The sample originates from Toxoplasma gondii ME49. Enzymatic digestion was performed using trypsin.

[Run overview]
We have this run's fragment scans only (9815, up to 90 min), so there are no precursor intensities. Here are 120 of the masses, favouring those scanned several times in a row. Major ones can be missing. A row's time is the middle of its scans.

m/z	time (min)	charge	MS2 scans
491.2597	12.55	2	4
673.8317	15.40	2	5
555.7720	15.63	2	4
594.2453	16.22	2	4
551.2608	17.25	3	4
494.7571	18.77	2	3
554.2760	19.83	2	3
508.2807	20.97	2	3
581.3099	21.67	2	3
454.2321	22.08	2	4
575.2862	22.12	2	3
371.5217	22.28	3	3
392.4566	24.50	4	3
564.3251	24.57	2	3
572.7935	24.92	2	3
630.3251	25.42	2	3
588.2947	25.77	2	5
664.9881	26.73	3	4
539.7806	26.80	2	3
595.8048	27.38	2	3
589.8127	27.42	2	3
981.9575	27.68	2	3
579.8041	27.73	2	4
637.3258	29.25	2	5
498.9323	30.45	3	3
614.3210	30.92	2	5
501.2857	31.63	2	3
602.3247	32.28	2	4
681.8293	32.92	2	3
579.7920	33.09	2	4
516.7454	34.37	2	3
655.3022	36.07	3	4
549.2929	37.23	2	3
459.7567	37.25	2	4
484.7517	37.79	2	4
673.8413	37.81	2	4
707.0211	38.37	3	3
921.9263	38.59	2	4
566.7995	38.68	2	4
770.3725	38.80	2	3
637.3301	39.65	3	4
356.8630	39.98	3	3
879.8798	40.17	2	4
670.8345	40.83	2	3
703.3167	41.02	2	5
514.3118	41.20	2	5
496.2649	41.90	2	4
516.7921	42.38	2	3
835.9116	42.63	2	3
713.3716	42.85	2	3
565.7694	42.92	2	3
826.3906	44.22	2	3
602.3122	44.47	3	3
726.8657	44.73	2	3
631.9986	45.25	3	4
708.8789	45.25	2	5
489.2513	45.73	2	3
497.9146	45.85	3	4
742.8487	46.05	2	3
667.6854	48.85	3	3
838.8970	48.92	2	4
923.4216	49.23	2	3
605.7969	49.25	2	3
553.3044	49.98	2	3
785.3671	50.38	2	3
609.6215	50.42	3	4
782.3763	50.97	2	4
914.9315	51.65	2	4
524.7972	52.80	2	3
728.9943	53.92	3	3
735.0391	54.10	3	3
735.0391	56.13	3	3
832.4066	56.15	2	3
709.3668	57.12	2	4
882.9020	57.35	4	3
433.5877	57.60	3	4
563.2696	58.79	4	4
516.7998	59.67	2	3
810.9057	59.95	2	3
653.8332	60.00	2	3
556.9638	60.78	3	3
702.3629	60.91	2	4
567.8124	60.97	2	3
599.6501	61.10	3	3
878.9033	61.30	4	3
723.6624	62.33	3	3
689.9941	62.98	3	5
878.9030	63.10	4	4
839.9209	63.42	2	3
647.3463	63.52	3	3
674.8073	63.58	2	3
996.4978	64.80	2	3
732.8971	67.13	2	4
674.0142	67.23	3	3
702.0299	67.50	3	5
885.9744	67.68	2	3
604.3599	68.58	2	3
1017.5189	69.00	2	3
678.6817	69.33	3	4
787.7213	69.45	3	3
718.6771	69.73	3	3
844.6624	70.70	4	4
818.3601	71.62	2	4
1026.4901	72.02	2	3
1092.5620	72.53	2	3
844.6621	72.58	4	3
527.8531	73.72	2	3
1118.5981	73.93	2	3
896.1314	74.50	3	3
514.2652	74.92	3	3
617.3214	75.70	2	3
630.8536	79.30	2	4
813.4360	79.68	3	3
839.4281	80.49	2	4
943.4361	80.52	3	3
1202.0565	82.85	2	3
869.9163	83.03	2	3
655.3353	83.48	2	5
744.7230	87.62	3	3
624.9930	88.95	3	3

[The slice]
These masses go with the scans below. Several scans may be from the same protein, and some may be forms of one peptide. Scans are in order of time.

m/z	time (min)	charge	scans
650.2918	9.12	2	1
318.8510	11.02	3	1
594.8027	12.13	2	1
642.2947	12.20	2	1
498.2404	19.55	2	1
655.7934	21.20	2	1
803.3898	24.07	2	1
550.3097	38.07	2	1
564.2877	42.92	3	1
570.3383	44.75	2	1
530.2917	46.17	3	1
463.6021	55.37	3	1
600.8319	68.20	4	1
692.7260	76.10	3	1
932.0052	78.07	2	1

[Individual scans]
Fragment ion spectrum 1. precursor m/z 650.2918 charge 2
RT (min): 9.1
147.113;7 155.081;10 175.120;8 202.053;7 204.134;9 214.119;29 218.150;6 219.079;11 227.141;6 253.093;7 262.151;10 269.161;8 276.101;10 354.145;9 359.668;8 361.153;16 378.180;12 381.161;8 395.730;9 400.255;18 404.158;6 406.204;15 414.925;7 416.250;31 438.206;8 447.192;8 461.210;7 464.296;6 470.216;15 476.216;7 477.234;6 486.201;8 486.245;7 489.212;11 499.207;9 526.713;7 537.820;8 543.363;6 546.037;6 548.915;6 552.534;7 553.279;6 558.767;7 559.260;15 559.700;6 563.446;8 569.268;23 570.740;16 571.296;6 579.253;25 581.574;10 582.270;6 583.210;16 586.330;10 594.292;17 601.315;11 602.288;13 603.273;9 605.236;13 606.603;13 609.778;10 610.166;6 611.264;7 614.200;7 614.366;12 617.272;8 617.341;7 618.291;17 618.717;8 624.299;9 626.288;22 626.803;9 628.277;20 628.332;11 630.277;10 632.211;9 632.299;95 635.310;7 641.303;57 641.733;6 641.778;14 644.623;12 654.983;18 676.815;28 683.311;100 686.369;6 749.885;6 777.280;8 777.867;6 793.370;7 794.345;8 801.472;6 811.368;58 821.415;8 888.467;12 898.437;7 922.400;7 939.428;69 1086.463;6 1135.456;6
Leading candidate: AAAM[+15.9949]QQGGYGSSR
ID confidence: firm
Protein: RNA helicase (DDX3X, A0A125YSI7)
Assignments:
175.120 → y1
214.119 → b3
262.151 → y2
361.153 → b4
404.158 → internal-M[+15.9949]QQ
406.204 → y4
461.210 → y9-18^2+
470.216 → y9^2+
489.212 → b5
569.268 → y5
570.740 → y11-17^2+
579.253 → y11^2+
617.272 → b6
618.291 → prec-64^2+
626.288 → y6
641.778 → prec-17^2+
683.311 → y7
794.345 → y8-17
811.368 → y8
922.400 → y9-17
939.428 → y9
1086.463 → y10

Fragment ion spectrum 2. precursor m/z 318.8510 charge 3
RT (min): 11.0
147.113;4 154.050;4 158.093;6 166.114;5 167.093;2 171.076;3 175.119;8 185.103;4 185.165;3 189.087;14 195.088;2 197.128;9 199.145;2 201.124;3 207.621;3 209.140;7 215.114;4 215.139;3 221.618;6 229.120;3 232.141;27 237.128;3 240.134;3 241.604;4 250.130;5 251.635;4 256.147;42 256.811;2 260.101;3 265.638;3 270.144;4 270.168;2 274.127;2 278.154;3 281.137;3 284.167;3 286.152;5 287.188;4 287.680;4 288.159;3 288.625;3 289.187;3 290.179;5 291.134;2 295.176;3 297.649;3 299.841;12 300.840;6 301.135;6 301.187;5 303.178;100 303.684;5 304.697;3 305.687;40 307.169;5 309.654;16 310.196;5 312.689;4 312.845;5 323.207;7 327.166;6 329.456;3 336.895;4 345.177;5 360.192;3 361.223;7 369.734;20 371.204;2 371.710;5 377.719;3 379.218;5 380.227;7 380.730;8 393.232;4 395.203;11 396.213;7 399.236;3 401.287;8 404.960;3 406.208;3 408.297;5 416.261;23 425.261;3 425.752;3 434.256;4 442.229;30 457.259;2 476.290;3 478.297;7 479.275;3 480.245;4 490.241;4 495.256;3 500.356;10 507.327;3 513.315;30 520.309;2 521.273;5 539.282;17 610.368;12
Leading candidate: SEKPPLAGR
ID confidence: firm
Protein: Splicing factor 3b, subunit 3, putative (TGME49_230960, A0A125YIG4)
Assignments:
158.093 → y1-17
175.119 → y1
189.087 → a2
215.114 → y2-17
221.618 → b4^2+
232.141 → y2
270.144 → b5^2+
286.152 → y3-17
303.178 → y3
305.687 → y6^2+
312.845 → prec-18^3+
323.207 → internal-KPP
327.166 → b3-18
345.177 → b3
361.223 → y7-17^2+
369.734 → y7^2+
399.236 → y4-17
416.261 → y4
434.256 → y8^2+
442.229 → b4
513.315 → y5
521.273 → b5-18
539.282 → b5
610.368 → y6

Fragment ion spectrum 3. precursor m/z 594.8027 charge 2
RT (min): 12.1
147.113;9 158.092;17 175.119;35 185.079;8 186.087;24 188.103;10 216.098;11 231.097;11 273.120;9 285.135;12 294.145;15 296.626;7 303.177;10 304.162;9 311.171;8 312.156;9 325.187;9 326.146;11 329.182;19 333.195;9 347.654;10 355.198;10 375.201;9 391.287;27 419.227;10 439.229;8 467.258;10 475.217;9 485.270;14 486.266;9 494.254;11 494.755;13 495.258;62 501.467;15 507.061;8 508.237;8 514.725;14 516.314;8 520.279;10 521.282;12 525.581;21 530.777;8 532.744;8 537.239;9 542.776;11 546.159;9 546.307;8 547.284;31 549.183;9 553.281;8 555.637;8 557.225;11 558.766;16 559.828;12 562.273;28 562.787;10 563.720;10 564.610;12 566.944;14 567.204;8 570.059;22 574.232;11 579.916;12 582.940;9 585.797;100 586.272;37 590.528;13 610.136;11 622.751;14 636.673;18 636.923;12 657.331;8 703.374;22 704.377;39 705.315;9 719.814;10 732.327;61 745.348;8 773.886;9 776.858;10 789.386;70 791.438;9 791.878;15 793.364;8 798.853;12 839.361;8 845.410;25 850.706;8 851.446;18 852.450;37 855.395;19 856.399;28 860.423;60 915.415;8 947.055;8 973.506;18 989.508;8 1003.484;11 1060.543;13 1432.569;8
Leading candidate: QSLAGGQTAAER
ID confidence: firm
Protein: 4-hydroxy-3-methylbut-2-en-1-yl diphosphate synthase (TGME49_262430, S8GCU8)
Assignments:
158.092 → y1-17
175.119 → y1
186.087 → internal-AGG
188.103 → a2
216.098 → b2
304.162 → y2
311.171 → b3-18
312.156 → b3-17
329.182 → b3
375.201 → y3
439.229 → b5-18
530.777 → y11^2+
547.284 → y5
585.797 → prec-18^2+
657.331 → y6-18
789.386 → y8
860.423 → y9
973.506 → y10
1060.543 → y11

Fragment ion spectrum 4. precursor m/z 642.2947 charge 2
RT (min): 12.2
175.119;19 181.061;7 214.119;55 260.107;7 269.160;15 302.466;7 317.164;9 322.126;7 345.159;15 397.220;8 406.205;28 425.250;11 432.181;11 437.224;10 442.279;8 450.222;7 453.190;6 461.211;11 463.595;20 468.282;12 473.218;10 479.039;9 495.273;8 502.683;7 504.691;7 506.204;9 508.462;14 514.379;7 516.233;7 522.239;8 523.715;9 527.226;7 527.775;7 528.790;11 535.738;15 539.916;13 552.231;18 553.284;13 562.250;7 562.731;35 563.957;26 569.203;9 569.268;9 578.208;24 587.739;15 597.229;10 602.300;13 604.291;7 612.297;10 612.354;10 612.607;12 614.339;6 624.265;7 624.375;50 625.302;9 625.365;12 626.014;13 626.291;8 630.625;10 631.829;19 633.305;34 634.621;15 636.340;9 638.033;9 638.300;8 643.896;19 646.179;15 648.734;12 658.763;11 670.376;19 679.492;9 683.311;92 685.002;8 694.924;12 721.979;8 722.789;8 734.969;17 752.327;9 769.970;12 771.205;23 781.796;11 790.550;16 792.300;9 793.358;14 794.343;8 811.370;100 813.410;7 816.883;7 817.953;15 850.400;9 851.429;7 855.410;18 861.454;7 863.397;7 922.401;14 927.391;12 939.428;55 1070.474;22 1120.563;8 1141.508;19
Against scan 1, the neutral mass is about 15.99 Da lighter. Shared peaks include that scan's b3, y1, y4, y5, y6, y7, y8 and y9. Shifted by that mass: scan 1's b4 to 345.159, b5 to 473.218, y10 to 1070.474.
Leading candidate: AAAMQQGGYGSSR
ID confidence: firm
Protein: RNA helicase (DDX3X, A0A125YSI7)
Assignments:
175.119 → y1
214.119 → b3
317.164 → a4
345.159 → b4
406.205 → y4
461.211 → y9-18^2+
473.218 → b5
527.226 → y10-17^2+
535.738 → y10^2+
562.250 → y11-18^2+
569.268 → y5
626.291 → y6
683.311 → y7
793.358 → y8-18
794.343 → y8-17
811.370 → y8
922.401 → y9-17
939.428 → y9
1070.474 → y10
1141.508 → y11

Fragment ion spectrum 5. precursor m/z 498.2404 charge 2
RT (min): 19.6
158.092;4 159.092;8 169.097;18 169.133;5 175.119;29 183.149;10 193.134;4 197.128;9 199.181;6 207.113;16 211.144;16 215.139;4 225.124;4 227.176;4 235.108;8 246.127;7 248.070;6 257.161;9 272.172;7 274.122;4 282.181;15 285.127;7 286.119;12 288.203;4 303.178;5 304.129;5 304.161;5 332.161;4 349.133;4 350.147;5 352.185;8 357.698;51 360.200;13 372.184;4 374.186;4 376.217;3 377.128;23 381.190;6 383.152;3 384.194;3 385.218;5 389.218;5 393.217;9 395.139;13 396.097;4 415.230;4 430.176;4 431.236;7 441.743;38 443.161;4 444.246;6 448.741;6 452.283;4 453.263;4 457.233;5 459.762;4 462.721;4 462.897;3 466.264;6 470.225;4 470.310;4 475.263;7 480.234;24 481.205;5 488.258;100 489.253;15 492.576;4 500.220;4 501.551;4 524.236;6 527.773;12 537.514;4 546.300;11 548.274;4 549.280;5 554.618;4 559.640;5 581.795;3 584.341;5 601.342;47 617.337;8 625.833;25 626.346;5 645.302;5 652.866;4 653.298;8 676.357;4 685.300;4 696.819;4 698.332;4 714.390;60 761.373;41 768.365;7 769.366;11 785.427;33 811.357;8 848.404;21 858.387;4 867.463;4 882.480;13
Leading candidate: FSC[+57.0215]LGAGGAR
ID confidence: firm
Protein: RNA helicase (DDX3X, A0A125YSI7)
Assignments:
158.092 → y1-17
175.119 → y1
207.113 → a2
235.108 → b2
303.178 → y3
360.200 → y4
377.128 → b3-18
381.190 → y8^2+
395.139 → b3
431.236 → y5
488.258 → y6
601.342 → y7
761.373 → y8
848.404 → y9

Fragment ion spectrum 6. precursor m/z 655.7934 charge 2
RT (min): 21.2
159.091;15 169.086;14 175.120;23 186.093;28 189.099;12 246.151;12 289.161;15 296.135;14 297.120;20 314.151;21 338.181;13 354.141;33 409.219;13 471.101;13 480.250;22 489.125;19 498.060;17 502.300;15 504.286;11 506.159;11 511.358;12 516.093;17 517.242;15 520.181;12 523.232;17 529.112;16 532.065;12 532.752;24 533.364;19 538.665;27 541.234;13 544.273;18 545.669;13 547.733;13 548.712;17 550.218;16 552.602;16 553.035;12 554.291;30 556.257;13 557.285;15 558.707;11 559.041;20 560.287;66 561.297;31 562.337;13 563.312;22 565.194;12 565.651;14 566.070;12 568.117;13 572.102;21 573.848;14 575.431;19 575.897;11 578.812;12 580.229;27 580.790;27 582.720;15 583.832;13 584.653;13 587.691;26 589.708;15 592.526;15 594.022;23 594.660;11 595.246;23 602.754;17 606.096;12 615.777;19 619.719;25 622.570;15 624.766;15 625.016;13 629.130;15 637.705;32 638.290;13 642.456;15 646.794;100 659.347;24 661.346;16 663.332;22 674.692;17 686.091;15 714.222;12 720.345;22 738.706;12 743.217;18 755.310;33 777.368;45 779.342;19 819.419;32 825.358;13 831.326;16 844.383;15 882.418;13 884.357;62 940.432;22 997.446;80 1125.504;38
Leading candidate: GQQLEC[+57.0215]DAAYR
ID confidence: firm
Protein: AP2 domain transcription factor AP2VIIa-3 (AP2VIIA3, S8F8R5)
Assignments:
175.120 → y1
296.135 → b3-18
297.120 → b3-17
314.151 → b3
338.181 → y2
409.219 → y3
480.250 → y4
646.794 → prec-18^2+
755.310 → y6
831.326 → b7
884.357 → y7
997.446 → y8
1125.504 → y9

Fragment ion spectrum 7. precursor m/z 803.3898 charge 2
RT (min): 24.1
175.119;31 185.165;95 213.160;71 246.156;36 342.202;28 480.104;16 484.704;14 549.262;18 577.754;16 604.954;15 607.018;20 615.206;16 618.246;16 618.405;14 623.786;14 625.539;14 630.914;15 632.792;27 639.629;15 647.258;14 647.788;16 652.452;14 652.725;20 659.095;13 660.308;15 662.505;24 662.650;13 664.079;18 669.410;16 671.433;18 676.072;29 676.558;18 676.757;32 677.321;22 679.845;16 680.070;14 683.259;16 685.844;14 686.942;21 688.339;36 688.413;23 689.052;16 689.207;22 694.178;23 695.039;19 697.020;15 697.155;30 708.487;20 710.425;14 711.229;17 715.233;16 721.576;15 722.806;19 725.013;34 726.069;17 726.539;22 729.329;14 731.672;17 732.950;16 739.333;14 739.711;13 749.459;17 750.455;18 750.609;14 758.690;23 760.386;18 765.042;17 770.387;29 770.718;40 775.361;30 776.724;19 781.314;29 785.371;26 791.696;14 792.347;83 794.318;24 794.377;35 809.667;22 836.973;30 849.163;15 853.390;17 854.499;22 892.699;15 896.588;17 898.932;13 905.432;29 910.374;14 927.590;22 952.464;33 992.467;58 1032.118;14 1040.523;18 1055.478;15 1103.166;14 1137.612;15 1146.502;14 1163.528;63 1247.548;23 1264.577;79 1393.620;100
Leading candidate: IVETGNSLDQSTDAR
ID confidence: firm
Protein: AP2 domain transcription factor AP2VIIa-3 (AP2VIIA3, S8F8R5)
Assignments:
175.119 → y1
185.165 → a2
213.160 → b2
246.156 → y2
342.202 → b3
549.262 → y5
623.786 → y12-18^2+
632.792 → y12^2+
677.321 → y6
792.347 → y7
794.377 → prec-18^2+
905.432 → y8
992.467 → y9
1146.502 → y11-17
1163.528 → y11
1247.548 → y12-17
1264.577 → y12
1393.620 → y13

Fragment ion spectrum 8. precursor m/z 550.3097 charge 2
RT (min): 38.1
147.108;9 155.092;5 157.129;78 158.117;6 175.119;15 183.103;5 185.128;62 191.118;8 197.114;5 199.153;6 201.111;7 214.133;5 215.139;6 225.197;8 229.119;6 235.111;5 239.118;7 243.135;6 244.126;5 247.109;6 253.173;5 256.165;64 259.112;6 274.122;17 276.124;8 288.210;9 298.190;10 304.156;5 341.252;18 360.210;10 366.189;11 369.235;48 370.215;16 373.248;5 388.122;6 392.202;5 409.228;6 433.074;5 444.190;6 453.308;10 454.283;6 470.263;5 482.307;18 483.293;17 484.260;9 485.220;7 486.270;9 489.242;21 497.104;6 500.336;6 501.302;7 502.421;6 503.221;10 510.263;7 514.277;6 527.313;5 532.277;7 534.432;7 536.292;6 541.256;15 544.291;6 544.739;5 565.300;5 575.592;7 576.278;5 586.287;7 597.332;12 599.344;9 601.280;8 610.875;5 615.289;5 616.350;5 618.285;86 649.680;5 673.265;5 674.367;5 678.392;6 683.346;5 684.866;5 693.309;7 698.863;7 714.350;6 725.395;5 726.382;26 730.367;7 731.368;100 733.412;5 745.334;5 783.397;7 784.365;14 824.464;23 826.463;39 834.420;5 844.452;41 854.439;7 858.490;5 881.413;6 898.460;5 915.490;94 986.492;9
Leading candidate: AIALIEEANR
ID confidence: firm
Protein: PCI domain-containing protein (TGME49_227960, S8EXX5)
Assignments:
175.119 → y1
185.128 → b2
256.165 → b3
366.189 → y6^2+
489.242 → y4
618.285 → y5
731.368 → y6
844.452 → y7
898.460 → y8-17
915.490 → y8
Probable co-eluting peptide: LC[+57.0215]VQDLPPR, charge 2, m/z 549.29; its peaks: b2 274.122, y4 482.307, y5 597.332, y6 725.395, y7 824.464

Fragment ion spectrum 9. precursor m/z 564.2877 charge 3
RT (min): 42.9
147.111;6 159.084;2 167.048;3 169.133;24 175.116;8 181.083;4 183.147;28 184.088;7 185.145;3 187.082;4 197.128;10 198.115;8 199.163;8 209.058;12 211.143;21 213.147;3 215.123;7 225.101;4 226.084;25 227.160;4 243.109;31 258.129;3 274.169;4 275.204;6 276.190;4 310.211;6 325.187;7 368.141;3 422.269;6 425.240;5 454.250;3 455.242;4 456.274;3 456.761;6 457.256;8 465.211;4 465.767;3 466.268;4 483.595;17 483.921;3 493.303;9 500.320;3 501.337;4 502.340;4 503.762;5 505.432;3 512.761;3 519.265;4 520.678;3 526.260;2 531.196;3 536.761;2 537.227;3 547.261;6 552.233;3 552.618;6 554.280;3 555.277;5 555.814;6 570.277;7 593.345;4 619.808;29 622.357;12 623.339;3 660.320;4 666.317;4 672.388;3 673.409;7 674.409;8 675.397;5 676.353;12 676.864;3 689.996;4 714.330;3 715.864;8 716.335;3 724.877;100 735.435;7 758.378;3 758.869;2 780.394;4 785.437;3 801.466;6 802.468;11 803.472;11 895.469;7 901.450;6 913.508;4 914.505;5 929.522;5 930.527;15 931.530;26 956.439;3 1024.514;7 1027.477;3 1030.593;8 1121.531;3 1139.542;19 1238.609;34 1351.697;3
Leading candidate: NQPIVDEC[+57.0215]IEAFKK
ID confidence: firm
Protein: peptidylprolyl isomerase (TGME49_314100, A0A125YVV0)
Assignments:
147.111 → y1
183.147 → internal-PI-28
211.143 → internal-PI
225.101 → b2-18
226.084 → b2-17
243.109 → b2
310.211 → internal-PIV
425.240 → internal-PIVD
512.761 → y8^2+
554.280 → internal-PIVDE
570.277 → y9^2+
619.808 → y10^2+
622.357 → y5
676.353 → y11^2+
715.864 → y12-18^2+
724.877 → y12^2+
735.435 → y6
780.394 → y13-17^2+
895.469 → y7
1024.514 → y8
1121.531 → y9-18
1139.542 → y9
1238.609 → y10
1351.697 → y11

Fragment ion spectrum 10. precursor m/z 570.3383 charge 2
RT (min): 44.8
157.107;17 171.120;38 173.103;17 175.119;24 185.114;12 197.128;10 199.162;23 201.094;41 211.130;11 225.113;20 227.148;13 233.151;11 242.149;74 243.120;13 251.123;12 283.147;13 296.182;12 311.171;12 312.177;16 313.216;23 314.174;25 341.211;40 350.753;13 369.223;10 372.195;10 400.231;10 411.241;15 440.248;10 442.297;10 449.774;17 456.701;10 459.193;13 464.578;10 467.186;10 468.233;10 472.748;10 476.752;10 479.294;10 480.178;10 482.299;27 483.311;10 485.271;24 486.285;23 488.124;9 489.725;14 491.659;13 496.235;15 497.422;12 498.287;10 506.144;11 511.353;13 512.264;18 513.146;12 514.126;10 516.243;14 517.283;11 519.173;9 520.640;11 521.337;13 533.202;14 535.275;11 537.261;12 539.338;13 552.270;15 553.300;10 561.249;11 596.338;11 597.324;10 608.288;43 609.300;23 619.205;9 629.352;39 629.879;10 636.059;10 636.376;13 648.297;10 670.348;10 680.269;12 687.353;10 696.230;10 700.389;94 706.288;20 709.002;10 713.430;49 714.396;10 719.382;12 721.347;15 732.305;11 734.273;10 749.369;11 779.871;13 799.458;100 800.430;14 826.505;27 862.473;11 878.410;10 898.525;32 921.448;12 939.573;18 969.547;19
Leading candidate: GLAVVAFAVHR
ID confidence: firm
Protein: Splicing factor 3b, subunit 3, putative (TGME49_230960, A0A125YIG4)
Assignments:
157.107 → y1-18
175.119 → y1
242.149 → b3
312.177 → y2
400.231 → y7^2+
411.241 → y3
629.352 → y5
700.389 → y6
799.458 → y7
898.525 → y8

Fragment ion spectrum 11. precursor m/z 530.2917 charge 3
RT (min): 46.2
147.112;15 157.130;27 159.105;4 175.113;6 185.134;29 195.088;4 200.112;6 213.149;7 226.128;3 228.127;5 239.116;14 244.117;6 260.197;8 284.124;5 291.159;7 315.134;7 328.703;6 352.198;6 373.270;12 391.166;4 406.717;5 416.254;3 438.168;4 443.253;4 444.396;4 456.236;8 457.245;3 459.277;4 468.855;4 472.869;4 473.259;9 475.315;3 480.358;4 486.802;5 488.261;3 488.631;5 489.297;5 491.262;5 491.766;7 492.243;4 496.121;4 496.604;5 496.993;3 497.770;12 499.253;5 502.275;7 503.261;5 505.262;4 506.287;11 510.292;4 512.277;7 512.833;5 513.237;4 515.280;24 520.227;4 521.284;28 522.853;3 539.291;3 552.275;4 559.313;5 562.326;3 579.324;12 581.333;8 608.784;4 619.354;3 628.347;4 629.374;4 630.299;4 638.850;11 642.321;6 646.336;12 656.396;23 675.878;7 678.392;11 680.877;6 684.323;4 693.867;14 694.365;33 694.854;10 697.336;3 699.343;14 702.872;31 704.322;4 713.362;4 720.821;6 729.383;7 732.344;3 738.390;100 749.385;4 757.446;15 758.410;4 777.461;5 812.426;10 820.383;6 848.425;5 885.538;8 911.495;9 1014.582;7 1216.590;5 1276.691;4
Leading candidate: IAQDFEKTPADILK
ID confidence: firm
Protein: Splicing factor 3b, subunit 3, putative (TGME49_230960, A0A125YIG4)
Assignments:
147.112 → y1
157.130 → a2
260.197 → y2
284.124 → internal-PAD
328.703 → y6^2+
510.292 → internal-PADIL
581.333 → y10^2+
638.850 → y11^2+
656.396 → y6
693.867 → y12-18^2+
694.365 → y12-17^2+
702.872 → y12^2+
704.322 → b6
713.362 → b13-17^2+
729.383 → y13-18^2+
738.390 → y13^2+
757.446 → y7
885.538 → y8
1014.582 → y9
1216.590 → b11
1276.691 → y11

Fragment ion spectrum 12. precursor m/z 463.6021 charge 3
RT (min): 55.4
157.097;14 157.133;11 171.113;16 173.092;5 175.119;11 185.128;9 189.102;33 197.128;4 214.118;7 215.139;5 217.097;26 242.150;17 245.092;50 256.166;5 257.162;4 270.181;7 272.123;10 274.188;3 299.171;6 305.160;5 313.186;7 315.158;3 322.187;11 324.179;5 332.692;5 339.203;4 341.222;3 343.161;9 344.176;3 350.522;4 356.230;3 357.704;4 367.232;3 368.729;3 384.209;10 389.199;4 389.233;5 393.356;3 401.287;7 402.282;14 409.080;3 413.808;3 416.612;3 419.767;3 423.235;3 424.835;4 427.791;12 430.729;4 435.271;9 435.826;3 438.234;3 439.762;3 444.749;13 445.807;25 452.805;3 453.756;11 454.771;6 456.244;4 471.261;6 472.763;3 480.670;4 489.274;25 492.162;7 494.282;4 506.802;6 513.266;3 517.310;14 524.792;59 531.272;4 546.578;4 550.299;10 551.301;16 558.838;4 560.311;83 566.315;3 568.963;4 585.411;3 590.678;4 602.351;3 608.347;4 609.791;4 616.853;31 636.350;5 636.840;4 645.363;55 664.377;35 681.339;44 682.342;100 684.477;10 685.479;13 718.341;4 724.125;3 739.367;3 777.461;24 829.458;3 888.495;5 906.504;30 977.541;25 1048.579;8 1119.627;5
Leading candidate: VGLAAAEIFDKVR
ID confidence: firm
Protein: 4-hydroxy-3-methylbut-2-en-1-yl diphosphate synthase (TGME49_262430, S8GCU8)
Assignments:
157.097 → b2
157.133 → internal-LA-28
171.113 → internal-GL
175.119 → y1
185.128 → internal-LA
214.118 → internal-AAA
242.150 → internal-GLA
256.166 → internal-LAA
257.162 → y2-17
270.181 → b3
272.123 → internal-AAE
274.188 → y2
313.186 → internal-GLAA
324.179 → y5-17^2+
332.692 → y5^2+
341.222 → b4
343.161 → internal-AAAE
389.233 → y6^2+
402.282 → y3
444.749 → y7-18^2+
453.756 → y7^2+
489.274 → y8^2+
517.310 → y4
524.792 → y9^2+
551.301 → y10-18^2+
560.311 → y10^2+
616.853 → y11^2+
645.363 → y12^2+
664.377 → y5
777.461 → y6
888.495 → y7-18
906.504 → y7
977.541 → y8
1048.579 → y9

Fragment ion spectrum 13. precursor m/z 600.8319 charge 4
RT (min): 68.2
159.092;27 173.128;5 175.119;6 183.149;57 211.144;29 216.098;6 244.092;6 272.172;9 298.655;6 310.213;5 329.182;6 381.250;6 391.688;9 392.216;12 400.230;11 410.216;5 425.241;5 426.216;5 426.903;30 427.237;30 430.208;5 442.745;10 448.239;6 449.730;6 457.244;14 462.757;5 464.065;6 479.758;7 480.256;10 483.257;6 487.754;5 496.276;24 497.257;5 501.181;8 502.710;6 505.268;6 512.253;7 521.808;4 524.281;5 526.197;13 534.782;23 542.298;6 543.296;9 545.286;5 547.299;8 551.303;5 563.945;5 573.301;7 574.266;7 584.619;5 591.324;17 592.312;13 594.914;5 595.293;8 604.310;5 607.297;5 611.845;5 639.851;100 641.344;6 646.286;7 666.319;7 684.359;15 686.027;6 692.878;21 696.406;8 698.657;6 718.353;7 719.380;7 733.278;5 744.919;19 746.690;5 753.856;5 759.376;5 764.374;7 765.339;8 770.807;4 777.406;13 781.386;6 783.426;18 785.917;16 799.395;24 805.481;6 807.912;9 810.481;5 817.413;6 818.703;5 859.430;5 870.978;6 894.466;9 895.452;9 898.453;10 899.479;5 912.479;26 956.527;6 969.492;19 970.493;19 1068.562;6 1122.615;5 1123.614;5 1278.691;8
Leading candidate: EKLDQANLPIPLVADVHFQPR
ID confidence: firm
Protein: 4-hydroxy-3-methylbut-2-en-1-yl diphosphate synthase (TGME49_262430, S8GCU8)
Assignments:
175.119 → y1
183.149 → internal-LP-28
211.144 → internal-LP
216.098 → internal-DQ-28
244.092 → internal-DQ
272.172 → y2
298.655 → b5-18^2+
310.213 → internal-PLV
381.250 → internal-PLVA
391.688 → b7-17^2+
392.216 → y6^2+
400.230 → y3
426.903 → y11^3+
427.237 → y11^3+ isotope
449.730 → y7^2+
496.276 → internal-PLVAD
505.268 → b9^2+
534.782 → y9^2+
547.299 → y4
591.324 → y10^2+
639.851 → y11^2+
684.359 → y5
744.919 → y13^2+
781.386 → b7-18
783.426 → y6
799.395 → b7
894.466 → b8-18
895.452 → b8-17
898.453 → y7
912.479 → b8
969.492 → y8
970.493 → y8 isotope
1068.562 → y9
1122.615 → b10
1123.614 → b10 isotope
1278.691 → y11

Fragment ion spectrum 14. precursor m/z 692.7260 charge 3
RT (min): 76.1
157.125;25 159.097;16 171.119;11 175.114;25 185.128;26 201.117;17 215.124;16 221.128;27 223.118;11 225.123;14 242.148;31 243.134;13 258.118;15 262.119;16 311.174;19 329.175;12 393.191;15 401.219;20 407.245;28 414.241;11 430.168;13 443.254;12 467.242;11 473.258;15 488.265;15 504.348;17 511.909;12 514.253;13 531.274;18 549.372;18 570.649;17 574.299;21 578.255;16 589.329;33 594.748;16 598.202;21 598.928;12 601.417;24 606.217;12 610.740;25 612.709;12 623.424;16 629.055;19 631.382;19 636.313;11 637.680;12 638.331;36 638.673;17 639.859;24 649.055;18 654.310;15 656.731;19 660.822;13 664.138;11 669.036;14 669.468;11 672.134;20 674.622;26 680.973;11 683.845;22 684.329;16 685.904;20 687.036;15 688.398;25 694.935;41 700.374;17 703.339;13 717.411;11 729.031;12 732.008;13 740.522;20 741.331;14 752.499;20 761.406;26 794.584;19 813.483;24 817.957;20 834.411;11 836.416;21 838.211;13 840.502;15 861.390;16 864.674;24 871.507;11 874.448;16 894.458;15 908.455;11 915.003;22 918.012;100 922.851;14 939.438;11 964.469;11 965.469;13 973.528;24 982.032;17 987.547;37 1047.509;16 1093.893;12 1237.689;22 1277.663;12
Leading candidate: LQSLLHFHIGEIVTALER
ID confidence: good
Protein: Splicing factor 3b, subunit 3, putative (TGME49_230960, A0A125YIG4)
Assignments:
225.123 → b2-17
242.148 → b2
311.174 → b3-18
589.329 → y5
688.398 → y6
761.406 → y13^2+
817.957 → y14^2+
918.012 → y16^2+
973.528 → y17-17^2+
982.032 → y17^2+
987.547 → y9
1237.689 → y11

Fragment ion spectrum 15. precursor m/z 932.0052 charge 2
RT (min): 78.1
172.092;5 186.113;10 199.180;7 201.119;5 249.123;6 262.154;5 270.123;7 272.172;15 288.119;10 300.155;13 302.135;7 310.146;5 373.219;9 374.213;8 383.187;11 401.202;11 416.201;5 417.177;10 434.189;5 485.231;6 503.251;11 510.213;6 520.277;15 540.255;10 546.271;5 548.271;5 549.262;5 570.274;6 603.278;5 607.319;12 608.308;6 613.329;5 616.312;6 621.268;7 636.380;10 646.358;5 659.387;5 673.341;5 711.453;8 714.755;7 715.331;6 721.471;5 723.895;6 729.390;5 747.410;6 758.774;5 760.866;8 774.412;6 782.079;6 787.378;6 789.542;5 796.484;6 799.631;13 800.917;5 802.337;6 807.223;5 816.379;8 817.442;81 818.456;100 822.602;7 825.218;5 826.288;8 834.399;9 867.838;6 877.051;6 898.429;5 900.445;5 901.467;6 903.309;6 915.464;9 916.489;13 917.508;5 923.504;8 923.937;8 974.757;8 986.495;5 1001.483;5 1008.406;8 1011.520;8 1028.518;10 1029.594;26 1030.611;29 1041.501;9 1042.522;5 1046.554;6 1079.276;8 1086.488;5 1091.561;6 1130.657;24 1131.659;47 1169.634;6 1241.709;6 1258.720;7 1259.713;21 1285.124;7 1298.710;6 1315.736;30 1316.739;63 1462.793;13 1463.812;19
Leading candidate: LGETFGQTVLPLSFTPR
ID confidence: firm
Protein: Splicing factor 3b, subunit 3, putative (TGME49_230960, A0A125YIG4)
Assignments:
272.172 → y2
288.119 → internal-GET
300.155 → b3
373.219 → y3
401.202 → b4
520.277 → a5
548.271 → b5
607.319 → y5
834.399 → b8
915.464 → b9-18
1046.554 → b10
1130.657 → y10
1258.720 → y11
1298.710 → y12-17
1315.736 → y12
1462.793 → y13

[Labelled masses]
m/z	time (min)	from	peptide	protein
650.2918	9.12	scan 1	AAAM[+15.9949]QQGGYGSSR	DDX3X
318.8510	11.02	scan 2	SEKPPLAGR	Splicing factor 3b, subunit 3, putative (A0A125YIG4)
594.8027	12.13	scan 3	QSLAGGQTAAER	4-hydroxy-3-methylbut-2-en-1-yl diphosphate synthase (S8GCU8)
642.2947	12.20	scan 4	AAAMQQGGYGSSR	DDX3X
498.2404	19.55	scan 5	FSC[+57.0215]LGAGGAR	DDX3X
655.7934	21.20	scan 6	GQQLEC[+57.0215]DAAYR	AP2VIIA3
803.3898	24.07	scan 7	IVETGNSLDQSTDAR	AP2VIIA3
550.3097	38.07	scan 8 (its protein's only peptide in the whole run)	AIALIEEANR	PCI domain-containing protein (S8EXX5) (rests on one peptide)
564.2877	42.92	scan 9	NQPIVDEC[+57.0215]IEAFKK	peptidylprolyl isomerase (A0A125YVV0)
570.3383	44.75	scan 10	GLAVVAFAVHR	Splicing factor 3b, subunit 3, putative (A0A125YIG4)
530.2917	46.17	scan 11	IAQDFEKTPADILK	Splicing factor 3b, subunit 3, putative (A0A125YIG4)
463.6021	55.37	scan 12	VGLAAAEIFDKVR	4-hydroxy-3-methylbut-2-en-1-yl diphosphate synthase (S8GCU8)
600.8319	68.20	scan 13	EKLDQANLPIPLVADVHFQPR	4-hydroxy-3-methylbut-2-en-1-yl diphosphate synthase (S8GCU8)
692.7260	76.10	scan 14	LQSLLHFHIGEIVTALER	Splicing factor 3b, subunit 3, putative (A0A125YIG4)
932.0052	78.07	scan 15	LGETFGQTVLPLSFTPR	Splicing factor 3b, subunit 3, putative (A0A125YIG4)

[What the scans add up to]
- Scans 1, 4 and 5: 2 peptides of RNA helicase (DDX3X, A0A125YSI7). These scans cover residues 110-119 and 154-166 of its 734 residues.
- Scans 2, 10, 11, 14 and 15: 5 peptides of Splicing factor 3b, subunit 3, putative (TGME49_230960, A0A125YIG4). These scans cover residues 282-292, 770-786, 1106-1123, 1167-1175 and 1210-1223 of its 1233 residues.
- Scans 3, 12 and 13: 3 peptides of 4-hydroxy-3-methylbut-2-en-1-yl diphosphate synthase (TGME49_262430, S8GCU8). These scans cover residues 446-479 and 809-820 of its 1283 residues.
- Scans 6 and 7: 2 peptides of AP2 domain transcription factor AP2VIIa-3 (AP2VIIA3, S8F8R5). These scans cover residues 338-348 and 422-436 of its 998 residues.